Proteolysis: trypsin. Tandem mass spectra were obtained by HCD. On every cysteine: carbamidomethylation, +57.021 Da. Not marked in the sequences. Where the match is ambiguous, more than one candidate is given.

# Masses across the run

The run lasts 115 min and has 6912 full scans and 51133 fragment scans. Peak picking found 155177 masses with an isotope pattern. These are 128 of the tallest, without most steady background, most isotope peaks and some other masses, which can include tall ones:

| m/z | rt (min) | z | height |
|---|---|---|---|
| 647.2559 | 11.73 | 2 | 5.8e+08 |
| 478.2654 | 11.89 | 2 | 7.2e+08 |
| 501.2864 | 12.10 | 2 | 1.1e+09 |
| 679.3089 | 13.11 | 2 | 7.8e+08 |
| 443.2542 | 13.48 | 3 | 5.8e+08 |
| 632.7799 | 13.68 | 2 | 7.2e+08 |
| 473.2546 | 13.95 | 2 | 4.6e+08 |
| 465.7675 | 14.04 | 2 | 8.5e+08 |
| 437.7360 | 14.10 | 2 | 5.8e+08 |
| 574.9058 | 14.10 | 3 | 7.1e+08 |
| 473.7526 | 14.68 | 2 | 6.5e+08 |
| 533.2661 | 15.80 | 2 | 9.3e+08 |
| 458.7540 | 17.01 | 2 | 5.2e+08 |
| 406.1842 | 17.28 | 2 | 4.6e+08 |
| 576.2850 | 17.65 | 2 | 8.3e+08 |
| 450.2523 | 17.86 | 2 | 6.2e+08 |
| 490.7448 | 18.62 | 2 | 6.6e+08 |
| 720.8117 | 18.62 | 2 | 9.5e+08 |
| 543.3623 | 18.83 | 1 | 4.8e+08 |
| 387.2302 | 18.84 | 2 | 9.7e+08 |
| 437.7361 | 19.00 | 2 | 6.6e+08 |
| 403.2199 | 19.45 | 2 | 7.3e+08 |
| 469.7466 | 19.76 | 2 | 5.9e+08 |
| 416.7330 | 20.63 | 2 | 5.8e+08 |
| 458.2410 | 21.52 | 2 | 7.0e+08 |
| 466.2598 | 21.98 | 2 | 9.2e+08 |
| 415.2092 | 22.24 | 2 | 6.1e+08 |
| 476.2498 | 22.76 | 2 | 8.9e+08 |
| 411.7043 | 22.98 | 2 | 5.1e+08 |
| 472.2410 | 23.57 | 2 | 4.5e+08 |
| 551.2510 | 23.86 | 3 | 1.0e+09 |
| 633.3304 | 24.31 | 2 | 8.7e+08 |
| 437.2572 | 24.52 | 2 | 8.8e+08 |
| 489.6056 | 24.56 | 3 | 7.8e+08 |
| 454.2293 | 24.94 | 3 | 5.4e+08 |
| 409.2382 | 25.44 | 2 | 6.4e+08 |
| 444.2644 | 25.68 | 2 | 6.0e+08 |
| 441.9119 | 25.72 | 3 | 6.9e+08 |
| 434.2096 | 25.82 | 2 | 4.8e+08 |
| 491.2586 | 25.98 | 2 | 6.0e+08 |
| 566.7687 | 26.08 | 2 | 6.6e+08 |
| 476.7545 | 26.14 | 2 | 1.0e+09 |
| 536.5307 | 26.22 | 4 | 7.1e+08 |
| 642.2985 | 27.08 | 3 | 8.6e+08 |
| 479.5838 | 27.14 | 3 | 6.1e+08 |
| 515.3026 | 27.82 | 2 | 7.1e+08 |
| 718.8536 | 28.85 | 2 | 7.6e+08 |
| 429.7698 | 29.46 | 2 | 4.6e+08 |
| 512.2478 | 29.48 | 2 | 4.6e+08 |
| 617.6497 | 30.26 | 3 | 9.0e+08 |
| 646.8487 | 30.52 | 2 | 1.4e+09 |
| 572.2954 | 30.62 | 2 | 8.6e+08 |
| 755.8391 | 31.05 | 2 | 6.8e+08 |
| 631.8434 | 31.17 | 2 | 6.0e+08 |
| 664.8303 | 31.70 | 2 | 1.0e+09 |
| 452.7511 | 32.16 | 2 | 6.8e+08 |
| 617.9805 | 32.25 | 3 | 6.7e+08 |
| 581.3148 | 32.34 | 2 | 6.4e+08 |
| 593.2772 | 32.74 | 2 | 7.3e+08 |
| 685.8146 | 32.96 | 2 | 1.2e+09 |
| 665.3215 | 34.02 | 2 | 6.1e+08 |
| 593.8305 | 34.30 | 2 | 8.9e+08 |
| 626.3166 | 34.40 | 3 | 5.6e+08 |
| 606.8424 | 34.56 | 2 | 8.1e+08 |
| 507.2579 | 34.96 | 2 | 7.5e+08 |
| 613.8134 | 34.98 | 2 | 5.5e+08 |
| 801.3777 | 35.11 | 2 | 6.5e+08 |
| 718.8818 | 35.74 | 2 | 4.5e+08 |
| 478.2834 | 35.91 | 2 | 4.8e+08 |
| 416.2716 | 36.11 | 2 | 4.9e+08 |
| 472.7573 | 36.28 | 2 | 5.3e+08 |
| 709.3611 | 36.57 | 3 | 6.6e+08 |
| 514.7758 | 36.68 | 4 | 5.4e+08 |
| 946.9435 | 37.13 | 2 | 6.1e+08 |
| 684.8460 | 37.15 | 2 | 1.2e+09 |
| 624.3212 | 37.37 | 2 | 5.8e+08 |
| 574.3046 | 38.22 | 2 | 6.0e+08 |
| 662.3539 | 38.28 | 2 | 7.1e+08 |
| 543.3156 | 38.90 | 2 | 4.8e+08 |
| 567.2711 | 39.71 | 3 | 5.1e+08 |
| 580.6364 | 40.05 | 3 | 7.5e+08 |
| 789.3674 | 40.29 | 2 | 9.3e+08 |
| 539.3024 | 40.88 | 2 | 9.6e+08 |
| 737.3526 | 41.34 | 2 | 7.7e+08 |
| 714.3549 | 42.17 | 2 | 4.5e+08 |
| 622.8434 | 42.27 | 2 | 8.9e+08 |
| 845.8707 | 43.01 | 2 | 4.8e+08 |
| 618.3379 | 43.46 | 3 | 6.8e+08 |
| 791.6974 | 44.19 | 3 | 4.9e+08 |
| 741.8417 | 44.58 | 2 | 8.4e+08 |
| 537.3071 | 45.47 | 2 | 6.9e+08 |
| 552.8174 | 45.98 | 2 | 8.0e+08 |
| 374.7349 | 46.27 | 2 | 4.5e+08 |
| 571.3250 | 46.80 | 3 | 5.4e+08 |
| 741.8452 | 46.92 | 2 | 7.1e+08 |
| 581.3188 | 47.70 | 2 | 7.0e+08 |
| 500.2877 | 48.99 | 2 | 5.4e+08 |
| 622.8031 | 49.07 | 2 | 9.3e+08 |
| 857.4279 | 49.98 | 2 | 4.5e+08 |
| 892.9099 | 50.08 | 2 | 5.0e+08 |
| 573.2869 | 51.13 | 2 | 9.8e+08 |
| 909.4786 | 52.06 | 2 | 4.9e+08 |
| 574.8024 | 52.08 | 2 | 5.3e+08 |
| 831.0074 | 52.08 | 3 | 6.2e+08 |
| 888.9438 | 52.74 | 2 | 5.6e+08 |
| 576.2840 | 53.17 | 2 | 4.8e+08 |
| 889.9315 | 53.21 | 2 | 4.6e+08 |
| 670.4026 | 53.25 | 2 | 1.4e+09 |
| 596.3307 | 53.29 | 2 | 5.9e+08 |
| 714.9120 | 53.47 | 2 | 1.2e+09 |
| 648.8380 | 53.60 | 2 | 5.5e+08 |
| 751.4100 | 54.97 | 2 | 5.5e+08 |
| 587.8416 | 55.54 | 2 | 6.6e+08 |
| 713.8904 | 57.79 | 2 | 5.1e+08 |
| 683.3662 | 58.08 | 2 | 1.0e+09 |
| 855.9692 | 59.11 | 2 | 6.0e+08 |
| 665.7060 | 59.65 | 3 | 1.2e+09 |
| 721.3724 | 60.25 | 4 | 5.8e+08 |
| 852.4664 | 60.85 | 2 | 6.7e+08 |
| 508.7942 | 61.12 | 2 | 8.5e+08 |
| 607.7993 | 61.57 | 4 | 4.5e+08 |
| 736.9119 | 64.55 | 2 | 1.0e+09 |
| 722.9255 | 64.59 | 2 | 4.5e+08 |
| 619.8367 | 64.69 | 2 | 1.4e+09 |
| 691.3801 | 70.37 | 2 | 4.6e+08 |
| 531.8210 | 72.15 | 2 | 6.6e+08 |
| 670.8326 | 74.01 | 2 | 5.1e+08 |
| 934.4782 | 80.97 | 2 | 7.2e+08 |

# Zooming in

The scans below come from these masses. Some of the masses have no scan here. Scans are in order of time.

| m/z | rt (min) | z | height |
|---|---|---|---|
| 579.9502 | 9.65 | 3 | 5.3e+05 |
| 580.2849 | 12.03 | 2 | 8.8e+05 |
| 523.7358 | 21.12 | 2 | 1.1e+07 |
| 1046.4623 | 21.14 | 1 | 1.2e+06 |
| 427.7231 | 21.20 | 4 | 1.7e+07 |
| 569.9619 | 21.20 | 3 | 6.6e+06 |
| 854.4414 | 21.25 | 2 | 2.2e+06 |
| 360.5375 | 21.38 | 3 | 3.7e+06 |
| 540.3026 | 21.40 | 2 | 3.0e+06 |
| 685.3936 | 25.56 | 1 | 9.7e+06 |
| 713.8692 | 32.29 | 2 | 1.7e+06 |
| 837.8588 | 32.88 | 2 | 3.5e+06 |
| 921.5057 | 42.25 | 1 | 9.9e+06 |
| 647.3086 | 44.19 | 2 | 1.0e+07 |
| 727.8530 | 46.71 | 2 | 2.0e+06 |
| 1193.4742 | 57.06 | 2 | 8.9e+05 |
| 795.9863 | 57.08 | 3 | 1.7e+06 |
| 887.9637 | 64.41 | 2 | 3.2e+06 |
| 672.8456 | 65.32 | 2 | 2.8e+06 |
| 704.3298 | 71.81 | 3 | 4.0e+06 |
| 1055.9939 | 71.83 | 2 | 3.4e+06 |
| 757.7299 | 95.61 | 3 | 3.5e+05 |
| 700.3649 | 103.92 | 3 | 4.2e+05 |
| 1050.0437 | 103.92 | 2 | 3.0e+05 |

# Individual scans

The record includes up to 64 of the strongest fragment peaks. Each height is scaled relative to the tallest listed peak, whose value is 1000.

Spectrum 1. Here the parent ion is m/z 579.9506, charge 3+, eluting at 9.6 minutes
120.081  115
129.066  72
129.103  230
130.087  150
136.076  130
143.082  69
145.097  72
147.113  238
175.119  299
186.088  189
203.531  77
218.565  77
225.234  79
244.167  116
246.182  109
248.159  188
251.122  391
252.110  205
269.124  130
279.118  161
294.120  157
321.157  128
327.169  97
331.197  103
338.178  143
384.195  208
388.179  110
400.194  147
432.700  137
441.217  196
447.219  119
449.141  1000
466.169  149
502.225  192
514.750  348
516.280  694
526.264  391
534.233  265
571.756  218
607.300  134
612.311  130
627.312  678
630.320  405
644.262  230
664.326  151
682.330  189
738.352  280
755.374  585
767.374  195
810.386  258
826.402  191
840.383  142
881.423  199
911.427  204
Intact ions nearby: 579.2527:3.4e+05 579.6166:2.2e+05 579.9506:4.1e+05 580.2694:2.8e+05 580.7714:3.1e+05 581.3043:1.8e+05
Proposed peptide: ENRPQGQTAQTSTYR via the M+1 peak
Match probability: 99%
Fragment annotation:
- 175.119: y1
- 338.178: y2
- 526.264: y4
- 627.312: y5
- 755.374: y6
- 826.402: y7
- 400.194: b3
- 682.330: b6
- 810.386: b7
- 911.427: b8
- 321.157: y2-NH3
- 738.352: y6-NH3
- 607.300: b5-H2O
- 664.326: b6-H2O
- 447.219: b8-H2O²⁺
- 136.076: imm. Y

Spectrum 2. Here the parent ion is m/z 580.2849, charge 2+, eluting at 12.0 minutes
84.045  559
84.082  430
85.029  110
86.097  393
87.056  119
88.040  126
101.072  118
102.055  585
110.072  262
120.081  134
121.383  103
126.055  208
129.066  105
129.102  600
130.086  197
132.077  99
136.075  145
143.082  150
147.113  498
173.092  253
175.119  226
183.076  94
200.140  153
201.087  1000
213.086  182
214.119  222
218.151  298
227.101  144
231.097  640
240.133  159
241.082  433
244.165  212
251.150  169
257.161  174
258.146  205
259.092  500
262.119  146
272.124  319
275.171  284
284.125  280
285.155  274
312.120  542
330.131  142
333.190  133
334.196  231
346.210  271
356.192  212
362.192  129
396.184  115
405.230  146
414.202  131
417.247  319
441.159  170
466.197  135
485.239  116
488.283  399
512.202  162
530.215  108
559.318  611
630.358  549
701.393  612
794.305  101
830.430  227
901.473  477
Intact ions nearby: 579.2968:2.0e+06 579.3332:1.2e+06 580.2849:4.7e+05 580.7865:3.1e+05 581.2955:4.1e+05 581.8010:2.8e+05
Proposed peptide: EEAEAAAAAAQK
Match probability: 99%
Fragment annotation:
- 147.113: y1
- 275.171: y2
- 346.210: y3
- 417.247: y4
- 488.283: y5
- 559.318: y6
- 630.358: y7
- 701.393: y8
- 830.430: y9
- 901.473: y10
- 259.092: b2
- 330.131: b3
- 530.215: b5
- 129.102: y1-H2O
- 130.086: y1-NH3
- 257.161: y2-H2O
- 258.146: y2-NH3
- 241.082: b2-H2O
- 312.120: b3-H2O
- 441.159: b4-H2O
- 512.202: b5-H2O
- 102.055: a1
- 231.097: a2
- 143.082: int AA
- 173.092: int EA-CO
- 183.076: int EA-H2O
- 201.087: int EA
- 214.119: int AAA
- 272.124: int AEA
- 285.155: int AAAA
- 84.045: imm. E-H2O
- 84.082: imm. K-NH3
- 101.072: imm. Q

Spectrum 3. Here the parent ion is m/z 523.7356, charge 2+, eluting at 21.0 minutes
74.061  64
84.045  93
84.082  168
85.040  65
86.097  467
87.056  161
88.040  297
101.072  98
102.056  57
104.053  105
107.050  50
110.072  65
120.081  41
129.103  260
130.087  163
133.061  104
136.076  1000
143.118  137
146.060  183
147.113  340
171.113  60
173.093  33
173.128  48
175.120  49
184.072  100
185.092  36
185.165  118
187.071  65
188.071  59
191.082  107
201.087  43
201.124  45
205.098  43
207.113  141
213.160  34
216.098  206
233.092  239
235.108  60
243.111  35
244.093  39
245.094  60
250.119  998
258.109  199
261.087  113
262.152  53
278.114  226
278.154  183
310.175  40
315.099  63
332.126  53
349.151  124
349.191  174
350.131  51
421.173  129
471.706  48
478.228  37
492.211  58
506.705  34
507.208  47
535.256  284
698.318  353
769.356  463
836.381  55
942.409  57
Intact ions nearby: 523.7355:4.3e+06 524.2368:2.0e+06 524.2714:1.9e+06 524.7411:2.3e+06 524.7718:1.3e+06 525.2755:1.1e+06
Proposed peptide: NYAYGEAMK
Match probability: 99%
Fragment annotation:
- 147.113: y1
- 278.154: y2
- 349.191: y3
- 535.256: y5
- 698.318: y6
- 769.356: y7
- 278.114: b2
- 349.151: b3
- 129.103: y1-H2O
- 130.087: y1-NH3
- 261.087: b2-NH3
- 332.126: b3-NH3
- 87.056: a1
- 250.119: a2
- 173.093: int EA-CO
- 187.071: int GE
- 201.087: int EA
- 207.113: int YA-CO
- 235.108: int YA
- 258.109: int GEA
- 421.173: int AYGE
- 84.045: imm. E-H2O
- 84.082: imm. K-NH3
- 102.056: imm. E
- 104.053: imm. M
- 136.076: imm. Y

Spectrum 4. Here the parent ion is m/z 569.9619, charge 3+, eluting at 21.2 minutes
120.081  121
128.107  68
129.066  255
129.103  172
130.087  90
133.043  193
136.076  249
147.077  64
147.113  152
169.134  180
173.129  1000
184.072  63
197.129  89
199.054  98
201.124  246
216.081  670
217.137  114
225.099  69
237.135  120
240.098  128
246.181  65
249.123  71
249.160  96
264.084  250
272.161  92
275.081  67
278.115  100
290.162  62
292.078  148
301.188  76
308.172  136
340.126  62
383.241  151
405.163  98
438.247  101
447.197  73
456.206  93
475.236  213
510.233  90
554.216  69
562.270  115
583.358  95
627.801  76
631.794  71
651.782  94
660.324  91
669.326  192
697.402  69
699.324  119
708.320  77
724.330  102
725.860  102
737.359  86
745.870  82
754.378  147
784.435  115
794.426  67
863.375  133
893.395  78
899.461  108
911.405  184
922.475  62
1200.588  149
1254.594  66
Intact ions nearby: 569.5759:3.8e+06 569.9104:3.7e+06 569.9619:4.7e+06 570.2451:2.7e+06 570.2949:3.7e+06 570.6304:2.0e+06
Proposed peptide: TVAVHSDVDSNSLHVK
Match probability: 99%
Fragment annotation:
- 147.113: y1
- 246.181: y2
- 383.241: y3
- 583.358: y5
- 697.402: y6
- 784.435: y7
- 899.461: y8
- 1200.588: y11
- 669.326: y12²⁺
- 754.378: y14²⁺
- 201.124: b2
- 272.161: b3
- 129.103: y1-H2O
- 130.087: y1-NH3
- 660.324: y12-H2O²⁺
- 745.870: y14-NH3²⁺
- 173.129: a2
- 308.172: int AVH
- 340.126: int HSD
Probable co-eluting peptide: EQPVNSMQQVEHGPK/3 at m/z 569.94, with y3 301.188, y4 438.247, y8 922.475, y11 1254.594

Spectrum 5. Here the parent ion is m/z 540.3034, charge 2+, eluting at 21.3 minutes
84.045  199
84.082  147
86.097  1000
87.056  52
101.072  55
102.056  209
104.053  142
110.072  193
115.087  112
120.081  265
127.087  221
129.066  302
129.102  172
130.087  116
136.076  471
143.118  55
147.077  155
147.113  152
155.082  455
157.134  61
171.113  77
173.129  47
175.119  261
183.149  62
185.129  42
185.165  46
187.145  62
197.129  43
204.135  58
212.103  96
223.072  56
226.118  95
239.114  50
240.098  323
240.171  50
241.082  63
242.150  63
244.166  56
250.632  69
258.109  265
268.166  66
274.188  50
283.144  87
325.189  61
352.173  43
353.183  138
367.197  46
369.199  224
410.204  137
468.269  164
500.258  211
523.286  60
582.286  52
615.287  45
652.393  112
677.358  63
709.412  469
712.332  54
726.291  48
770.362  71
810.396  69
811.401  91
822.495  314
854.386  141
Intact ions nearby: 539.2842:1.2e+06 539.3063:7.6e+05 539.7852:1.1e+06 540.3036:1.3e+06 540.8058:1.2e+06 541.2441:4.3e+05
Proposed peptide: EQLGLAVGHR
Match probability: 99%
Fragment annotation:
- 175.119: y1
- 369.199: y3
- 468.269: y4
- 652.393: y6
- 709.412: y7
- 822.495: y8
- 258.109: b2
- 352.173: y3-NH3
- 240.098: b2-H2O
- 241.082: b2-NH3
- 353.183: b3-H2O
- 410.204: b4-H2O
- 523.286: b5-H2O
- 102.056: a1
- 143.118: int LG-CO
- 157.134: int LA-CO
- 171.113: int LG
- 185.129: int LA
- 242.150: int QL
- 84.045: imm. E-H2O
- 86.097: imm. L/I
- 101.072: imm. Q
- 110.072: imm. H

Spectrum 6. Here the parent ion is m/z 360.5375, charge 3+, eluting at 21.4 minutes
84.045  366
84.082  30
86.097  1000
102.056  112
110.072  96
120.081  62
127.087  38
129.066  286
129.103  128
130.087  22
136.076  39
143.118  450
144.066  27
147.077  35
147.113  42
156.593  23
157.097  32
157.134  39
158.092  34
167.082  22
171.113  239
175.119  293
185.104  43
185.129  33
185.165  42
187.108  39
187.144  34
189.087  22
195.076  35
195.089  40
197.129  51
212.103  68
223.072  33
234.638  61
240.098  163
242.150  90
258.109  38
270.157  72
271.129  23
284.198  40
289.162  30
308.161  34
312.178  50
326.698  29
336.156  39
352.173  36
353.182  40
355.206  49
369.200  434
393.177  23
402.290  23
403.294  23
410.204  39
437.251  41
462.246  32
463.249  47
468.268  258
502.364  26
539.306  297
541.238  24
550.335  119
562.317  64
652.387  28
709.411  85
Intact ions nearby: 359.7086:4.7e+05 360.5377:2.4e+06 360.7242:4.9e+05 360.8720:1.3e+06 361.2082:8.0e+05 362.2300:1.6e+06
The same neutral mass as scan 5, in a different charge state and at about the same time. The peaks in common include scan 5's b2, y1, y3, y4, y6 and y7.
Proposed peptide: EQLGLAVGHR
Match probability: 99%
Fragment annotation:
- 175.119: y1
- 312.178: y2
- 156.593: y2²⁺
- 369.200: y3
- 185.104: y3²⁺
- 468.268: y4
- 234.638: y4²⁺
- 539.306: y5
- 270.157: y5²⁺
- 652.387: y6
- 326.698: y6²⁺
- 709.411: y7
- 355.206: y7²⁺
- 258.109: b2
- 158.092: y1-NH3
- 352.173: y3-NH3
- 240.098: b2-H2O
- 353.182: b3-H2O
- 410.204: b4-H2O
- 102.056: a1
- 129.103: int VG-CO
- 143.118: int LG-CO
- 157.097: int VG
- 157.134: int LA-CO
- 171.113: int LG
- 185.129: int LA
- 195.089: int GH
- 242.150: int QL
- 284.198: int LGL
- 84.045: imm. E-H2O
- 86.097: imm. L/I
- 110.072: imm. H

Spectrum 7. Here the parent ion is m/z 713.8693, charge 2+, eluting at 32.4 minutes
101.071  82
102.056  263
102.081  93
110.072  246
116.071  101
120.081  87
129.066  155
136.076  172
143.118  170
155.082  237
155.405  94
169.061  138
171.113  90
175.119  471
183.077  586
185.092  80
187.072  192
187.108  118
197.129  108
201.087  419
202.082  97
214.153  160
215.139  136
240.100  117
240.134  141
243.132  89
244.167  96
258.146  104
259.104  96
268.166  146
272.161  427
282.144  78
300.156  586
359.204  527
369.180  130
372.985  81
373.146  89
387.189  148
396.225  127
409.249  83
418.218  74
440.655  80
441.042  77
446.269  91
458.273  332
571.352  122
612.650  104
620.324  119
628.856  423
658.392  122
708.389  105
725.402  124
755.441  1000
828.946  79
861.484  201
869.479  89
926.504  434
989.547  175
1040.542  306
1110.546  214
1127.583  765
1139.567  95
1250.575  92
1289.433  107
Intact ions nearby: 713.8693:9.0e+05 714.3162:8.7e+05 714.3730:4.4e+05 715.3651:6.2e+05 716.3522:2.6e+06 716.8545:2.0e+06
Proposed peptide: [Acetyl]-SAVSNGNPSIVSPR
Match probability: 99%
Fragment annotation:
- 175.119: y1
- 359.204: y3
- 458.273: y4
- 571.352: y5
- 658.392: y6
- 755.441: y7
- 869.479: y8
- 926.504: y9
- 1040.542: y10
- 1127.583: y11
- 201.087: b2
- 300.156: b3
- 387.189: b4
- 1110.546: y11-NH3
- 183.077: b2-H2O
- 282.144: b3-H2O
- 369.180: b4-H2O
- 102.056: a1
- 272.161: a3
- 143.118: int AV-CO
- 171.113: int AV
- 185.092: int PS
- 187.108: int VS
- 202.082: int SN
- 240.134: int AVS-H2O
- 258.146: int AVS
- 259.104: int SNG
- 373.146: int SNGN

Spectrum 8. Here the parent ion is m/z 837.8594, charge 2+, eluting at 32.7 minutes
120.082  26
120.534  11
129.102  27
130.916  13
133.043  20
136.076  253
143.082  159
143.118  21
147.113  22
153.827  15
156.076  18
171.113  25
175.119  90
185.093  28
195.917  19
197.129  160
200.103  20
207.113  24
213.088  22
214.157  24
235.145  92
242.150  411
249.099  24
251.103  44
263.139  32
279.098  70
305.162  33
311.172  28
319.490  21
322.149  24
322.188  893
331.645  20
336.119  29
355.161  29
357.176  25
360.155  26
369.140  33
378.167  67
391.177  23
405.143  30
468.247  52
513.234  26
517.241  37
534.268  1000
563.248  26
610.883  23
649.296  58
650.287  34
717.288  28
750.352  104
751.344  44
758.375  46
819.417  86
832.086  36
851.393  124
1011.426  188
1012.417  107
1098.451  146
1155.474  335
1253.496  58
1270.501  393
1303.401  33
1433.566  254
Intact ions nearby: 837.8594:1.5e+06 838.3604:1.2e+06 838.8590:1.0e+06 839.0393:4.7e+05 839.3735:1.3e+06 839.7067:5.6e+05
Proposed peptide: AAVYDGSCTTDPDFR
Match probability: 99%
Fragment annotation:
- 175.119: y1
- 322.188: y2
- 534.268: y4
- 649.296: y5
- 851.393: y7
- 1011.426: y8
- 1098.451: y9
- 1155.474: y10
- 1270.501: y11
- 1433.566: y12
- 717.288: y12²⁺
- 143.082: b2
- 242.150: b3
- 305.162: y2-NH3
- 517.241: y4-NH3
- 214.157: a3
- 143.118: int AV-CO
- 171.113: int AV
- 185.093: int DP-CO
- 213.088: int DP
- 235.145: int VY-CO
- 251.103: int YD-CO
- 263.139: int VY
- 279.098: int YD
- 336.119: int YDG
- 360.155: int PDF
- 378.167: int VYD
- 120.082: imm. F
- 133.043: imm. C(cam)
- 136.076: imm. Y

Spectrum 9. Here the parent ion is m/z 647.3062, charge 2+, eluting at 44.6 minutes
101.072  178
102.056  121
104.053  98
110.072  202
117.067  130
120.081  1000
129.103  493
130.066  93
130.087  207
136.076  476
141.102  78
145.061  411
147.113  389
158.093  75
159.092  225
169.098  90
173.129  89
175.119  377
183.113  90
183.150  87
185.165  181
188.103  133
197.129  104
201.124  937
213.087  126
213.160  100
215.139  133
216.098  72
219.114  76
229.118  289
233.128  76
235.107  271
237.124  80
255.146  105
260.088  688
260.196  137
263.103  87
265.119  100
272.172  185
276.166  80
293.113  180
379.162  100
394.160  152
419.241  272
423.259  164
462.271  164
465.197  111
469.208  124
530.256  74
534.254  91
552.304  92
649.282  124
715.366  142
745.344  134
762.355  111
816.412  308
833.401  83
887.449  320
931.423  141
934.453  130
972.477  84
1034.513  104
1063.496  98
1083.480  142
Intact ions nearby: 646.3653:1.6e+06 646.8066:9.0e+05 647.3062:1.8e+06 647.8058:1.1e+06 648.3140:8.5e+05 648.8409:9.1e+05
Proposed peptide: SGDFATYEYLK
Match probability: 99%
Fragment annotation:
- 147.113: y1
- 260.196: y2
- 423.259: y3
- 552.304: y4
- 715.366: y5
- 816.412: y6
- 887.449: y7
- 1034.513: y8
- 145.061: b2
- 260.088: b3
- 129.103: y1-H2O
- 130.087: y1-NH3
- 117.067: a2
- 394.160: int TYE
- 465.197: int ATYE
- 102.056: imm. E
- 120.081: imm. F
- 136.076: imm. Y

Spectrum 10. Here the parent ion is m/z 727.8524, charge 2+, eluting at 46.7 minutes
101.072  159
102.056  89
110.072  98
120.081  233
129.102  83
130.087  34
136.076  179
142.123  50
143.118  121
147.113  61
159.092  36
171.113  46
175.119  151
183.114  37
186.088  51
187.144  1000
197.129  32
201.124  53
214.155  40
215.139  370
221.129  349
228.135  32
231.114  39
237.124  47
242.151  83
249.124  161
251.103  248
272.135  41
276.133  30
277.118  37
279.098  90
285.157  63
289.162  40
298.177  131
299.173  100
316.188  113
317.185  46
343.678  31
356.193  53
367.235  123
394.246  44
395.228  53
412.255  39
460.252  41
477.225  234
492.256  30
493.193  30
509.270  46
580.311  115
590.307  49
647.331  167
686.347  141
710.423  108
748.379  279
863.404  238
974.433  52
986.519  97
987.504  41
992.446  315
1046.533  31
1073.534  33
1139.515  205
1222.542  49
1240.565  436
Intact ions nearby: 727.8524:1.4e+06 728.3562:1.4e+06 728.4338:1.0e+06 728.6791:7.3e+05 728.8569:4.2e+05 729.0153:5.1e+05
Proposed peptide: TITFEDTGIGMNR
Match probability: 99%
Fragment annotation:
- 175.119: y1
- 289.162: y2
- 477.225: y4
- 590.307: y5
- 647.331: y6
- 748.379: y7
- 863.404: y8
- 992.446: y9
- 1139.515: y10
- 1240.565: y11
- 215.139: b2
- 316.188: b3
- 272.135: y2-NH3
- 974.433: y9-H2O
- 197.129: b2-H2O
- 298.177: b3-H2O
- 187.144: a2
- 143.118: int GI-CO
- 171.113: int GI
- 221.129: int TF-CO
- 228.135: int GIG
- 231.114: int TF-H2O
- 249.124: int TF
- 277.118: int FE
- 493.193: int TFED
- 102.056: imm. E
- 120.081: imm. F

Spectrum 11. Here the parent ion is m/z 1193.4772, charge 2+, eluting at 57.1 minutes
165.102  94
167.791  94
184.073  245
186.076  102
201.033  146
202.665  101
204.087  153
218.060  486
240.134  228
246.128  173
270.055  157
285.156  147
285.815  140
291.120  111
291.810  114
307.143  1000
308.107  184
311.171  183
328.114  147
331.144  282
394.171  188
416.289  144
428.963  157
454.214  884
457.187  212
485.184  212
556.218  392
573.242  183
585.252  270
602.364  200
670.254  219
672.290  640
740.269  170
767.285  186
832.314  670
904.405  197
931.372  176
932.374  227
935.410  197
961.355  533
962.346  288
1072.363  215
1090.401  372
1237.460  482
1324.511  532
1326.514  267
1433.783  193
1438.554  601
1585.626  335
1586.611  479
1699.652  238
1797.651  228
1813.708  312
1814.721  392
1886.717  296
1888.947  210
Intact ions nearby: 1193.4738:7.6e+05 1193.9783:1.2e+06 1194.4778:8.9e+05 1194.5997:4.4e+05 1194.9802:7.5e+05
Proposed peptide: GCLGNANNFNSFEECSMFCK
Match probability: 99%
Fragment annotation:
- 307.143: y2
- 454.214: y3
- 585.252: y4
- 672.290: y5
- 832.314: y6
- 961.355: y7
- 1090.401: y8
- 1237.460: y9
- 1324.511: y10
- 1438.554: y11
- 1585.626: y12
- 1699.652: y13
- 1813.708: y14
- 218.060: b2
- 331.144: b3
- 573.242: b6
- 485.184: b5-NH3
- 556.218: b6-NH3
- 670.254: b7-NH3
- 931.372: b9-NH3
- 285.156: int LGN
- 308.107: int FC
- 1814.721: y14 13C

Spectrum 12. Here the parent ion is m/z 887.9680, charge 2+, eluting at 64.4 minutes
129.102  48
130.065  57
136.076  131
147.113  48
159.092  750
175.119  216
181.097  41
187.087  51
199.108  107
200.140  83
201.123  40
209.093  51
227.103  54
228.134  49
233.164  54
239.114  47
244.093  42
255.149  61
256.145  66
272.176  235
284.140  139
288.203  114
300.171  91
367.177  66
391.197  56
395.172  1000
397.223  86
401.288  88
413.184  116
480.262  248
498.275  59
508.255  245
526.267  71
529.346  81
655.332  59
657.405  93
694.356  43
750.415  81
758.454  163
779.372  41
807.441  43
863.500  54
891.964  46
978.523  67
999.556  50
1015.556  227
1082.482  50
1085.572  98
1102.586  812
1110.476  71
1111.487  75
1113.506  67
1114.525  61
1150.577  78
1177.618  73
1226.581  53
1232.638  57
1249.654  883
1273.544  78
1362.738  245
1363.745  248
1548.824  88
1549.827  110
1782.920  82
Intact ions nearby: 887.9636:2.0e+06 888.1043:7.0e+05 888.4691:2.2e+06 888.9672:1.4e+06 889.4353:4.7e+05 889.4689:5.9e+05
Proposed peptide: EPWLFSEQTQQIIR
Match probability: 90%
Fragment annotation:
- 175.119: y1
- 288.203: y2
- 401.288: y3
- 529.346: y4
- 657.405: y5
- 758.454: y6
- 1015.556: y8
- 1102.586: y9
- 1249.654: y10
- 1362.738: y11
- 1548.824: y12
- 227.103: b2
- 413.184: b3
- 526.267: b4
- 1232.638: y10-NH3
- 209.093: b2-H2O
- 395.172: b3-H2O
- 508.255: b4-H2O
- 199.108: a2
- 498.275: a4
- 256.145: int PW-CO
- 272.176: int WL-CO
- 284.140: int PW
- 300.171: int WL
- 397.223: int PWL
- 159.092: imm. W
- 1363.745: y11 13C
- 1549.827: y12 13C

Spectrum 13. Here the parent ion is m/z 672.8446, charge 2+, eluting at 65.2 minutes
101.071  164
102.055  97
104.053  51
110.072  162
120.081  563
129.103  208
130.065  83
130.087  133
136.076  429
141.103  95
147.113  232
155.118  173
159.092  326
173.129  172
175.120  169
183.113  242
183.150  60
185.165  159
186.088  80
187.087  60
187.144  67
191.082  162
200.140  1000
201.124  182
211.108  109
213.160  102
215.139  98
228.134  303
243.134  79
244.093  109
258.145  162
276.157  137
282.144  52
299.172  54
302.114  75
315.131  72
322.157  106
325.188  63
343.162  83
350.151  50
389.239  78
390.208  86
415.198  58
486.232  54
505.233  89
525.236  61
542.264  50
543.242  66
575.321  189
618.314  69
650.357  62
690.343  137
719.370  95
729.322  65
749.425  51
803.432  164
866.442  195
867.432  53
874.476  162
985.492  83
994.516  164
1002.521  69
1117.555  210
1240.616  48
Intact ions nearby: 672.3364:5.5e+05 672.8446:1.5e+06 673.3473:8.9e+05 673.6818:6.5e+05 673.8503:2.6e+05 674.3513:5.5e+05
Proposed peptide: NLDQALDWIEK
Match probability: 99%
Fragment annotation:
- 147.113: y1
- 276.157: y2
- 389.239: y3
- 575.321: y4
- 690.343: y5
- 803.432: y6
- 874.476: y7
- 1002.521: y8
- 1117.555: y9
- 228.134: b2
- 343.162: b3
- 542.264: b5
- 129.103: y1-H2O
- 130.087: y1-NH3
- 258.145: y2-H2O
- 985.492: y8-NH3
- 211.108: b2-NH3
- 525.236: b5-NH3
- 200.140: a2
- 215.139: int IE-CO
- 243.134: int IE
- 244.093: int DQ
- 302.114: int DW
- 315.131: int DQA
- 415.198: int LDW
- 486.232: int ALDW
- 101.071: imm. Q
- 102.055: imm. E
- 159.092: imm. W

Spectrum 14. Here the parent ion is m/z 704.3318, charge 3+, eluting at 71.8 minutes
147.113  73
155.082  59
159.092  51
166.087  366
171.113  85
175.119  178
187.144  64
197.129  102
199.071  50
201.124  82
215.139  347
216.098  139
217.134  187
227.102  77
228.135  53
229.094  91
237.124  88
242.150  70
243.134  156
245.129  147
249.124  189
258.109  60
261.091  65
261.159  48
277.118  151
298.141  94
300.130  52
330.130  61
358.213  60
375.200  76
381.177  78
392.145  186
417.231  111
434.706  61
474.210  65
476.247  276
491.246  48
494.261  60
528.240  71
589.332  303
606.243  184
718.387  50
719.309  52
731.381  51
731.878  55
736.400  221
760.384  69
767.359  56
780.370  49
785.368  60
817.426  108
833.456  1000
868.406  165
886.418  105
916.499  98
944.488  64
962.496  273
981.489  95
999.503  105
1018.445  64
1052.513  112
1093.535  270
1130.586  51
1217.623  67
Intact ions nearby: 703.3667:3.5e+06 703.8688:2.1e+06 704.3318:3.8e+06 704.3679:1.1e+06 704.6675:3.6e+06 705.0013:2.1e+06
Proposed peptide: FEDVDINNAMEPFLTAER
Match probability: 99%
Fragment annotation:
- 175.119: y1
- 375.200: y3
- 476.247: y4
- 589.332: y5
- 736.400: y6
- 833.456: y7
- 417.231: y7²⁺
- 962.496: y8
- 1093.535: y9
- 277.118: b2
- 392.145: b3
- 606.243: b5
- 1018.445: b9
- 718.387: y6-H2O
- 944.488: y8-H2O
- 249.124: a2
- 187.144: int LT-CO
- 197.129: int LT-H2O
- 215.139: int LT
- 217.134: int PF-CO
- 227.102: int EP
- 228.135: int IN
- 229.094: int NN
- 245.129: int PF
- 261.091: int ME
- 261.159: int FL
- 300.130: int NNA
- 330.130: int DVD
- 358.213: int PFL
Probable co-eluting peptide: ELVFTGPFSDVVTSHMTLK/3 at m/z 703.37, with y1 147.113, b2 243.134, y7 817.426, y8 916.499, y10 1130.586, y11 1217.623

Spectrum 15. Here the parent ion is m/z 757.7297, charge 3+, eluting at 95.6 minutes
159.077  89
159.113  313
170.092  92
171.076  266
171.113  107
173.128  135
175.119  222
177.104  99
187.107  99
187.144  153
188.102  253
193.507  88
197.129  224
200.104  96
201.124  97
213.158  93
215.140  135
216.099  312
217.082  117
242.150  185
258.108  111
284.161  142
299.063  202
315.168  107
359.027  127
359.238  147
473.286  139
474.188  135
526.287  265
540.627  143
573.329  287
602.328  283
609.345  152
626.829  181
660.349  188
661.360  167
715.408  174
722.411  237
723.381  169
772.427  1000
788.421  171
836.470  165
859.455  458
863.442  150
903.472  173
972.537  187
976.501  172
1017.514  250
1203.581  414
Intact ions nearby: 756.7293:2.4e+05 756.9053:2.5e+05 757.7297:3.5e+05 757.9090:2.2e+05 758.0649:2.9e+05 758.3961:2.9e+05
Proposed peptide: unknown

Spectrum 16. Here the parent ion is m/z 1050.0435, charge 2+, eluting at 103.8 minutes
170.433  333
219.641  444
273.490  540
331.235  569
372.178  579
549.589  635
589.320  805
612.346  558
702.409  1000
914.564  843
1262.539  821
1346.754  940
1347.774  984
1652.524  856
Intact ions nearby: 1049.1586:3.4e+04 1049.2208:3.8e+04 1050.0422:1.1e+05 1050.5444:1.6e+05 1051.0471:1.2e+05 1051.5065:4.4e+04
Proposed peptide: YGGPGSSFFDAVLVIEELAK
Match probability: 90%
Fragment annotation:
- 331.235: y3
- 589.320: y5
- 702.409: y6
- 914.564: y8
- 1346.754: y12
- 372.178: int IEE

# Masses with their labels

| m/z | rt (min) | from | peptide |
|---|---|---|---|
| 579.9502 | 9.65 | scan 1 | ENRPQGQTAQTSTYR via the M+1 peak |
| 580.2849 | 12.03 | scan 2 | EEAEAAAAAAQK |
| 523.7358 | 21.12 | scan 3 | NYAYGEAMK |
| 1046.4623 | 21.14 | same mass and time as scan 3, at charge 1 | NYAYGEAMK |
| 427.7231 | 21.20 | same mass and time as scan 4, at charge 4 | TVAVHSDVDSNSLHVK |
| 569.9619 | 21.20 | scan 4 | TVAVHSDVDSNSLHVK |
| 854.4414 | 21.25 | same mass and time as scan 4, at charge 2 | TVAVHSDVDSNSLHVK |
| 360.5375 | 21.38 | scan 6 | EQLGLAVGHR |
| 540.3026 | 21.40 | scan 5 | EQLGLAVGHR |
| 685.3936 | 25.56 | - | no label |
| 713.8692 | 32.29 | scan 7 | [Acetyl]-SAVSNGNPSIVSPR |
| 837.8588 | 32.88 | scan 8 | AAVYDGSCTTDPDFR |
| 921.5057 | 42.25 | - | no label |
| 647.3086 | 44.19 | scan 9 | SGDFATYEYLK |
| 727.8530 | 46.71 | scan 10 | TITFEDTGIGMNR |
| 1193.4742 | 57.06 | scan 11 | GCLGNANNFNSFEECSMFCK |
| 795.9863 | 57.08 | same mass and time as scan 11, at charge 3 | GCLGNANNFNSFEECSMFCK |
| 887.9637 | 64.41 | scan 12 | EPWLFSEQTQQIIR |
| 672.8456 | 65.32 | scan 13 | NLDQALDWIEK |
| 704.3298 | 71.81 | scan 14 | FEDVDINNAMEPFLTAER |
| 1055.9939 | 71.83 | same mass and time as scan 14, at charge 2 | FEDVDINNAMEPFLTAER |
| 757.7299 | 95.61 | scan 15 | no label |
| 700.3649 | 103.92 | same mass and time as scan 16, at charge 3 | YGGPGSSFFDAVLVIEELAK |
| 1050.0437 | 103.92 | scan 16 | YGGPGSSFFDAVLVIEELAK |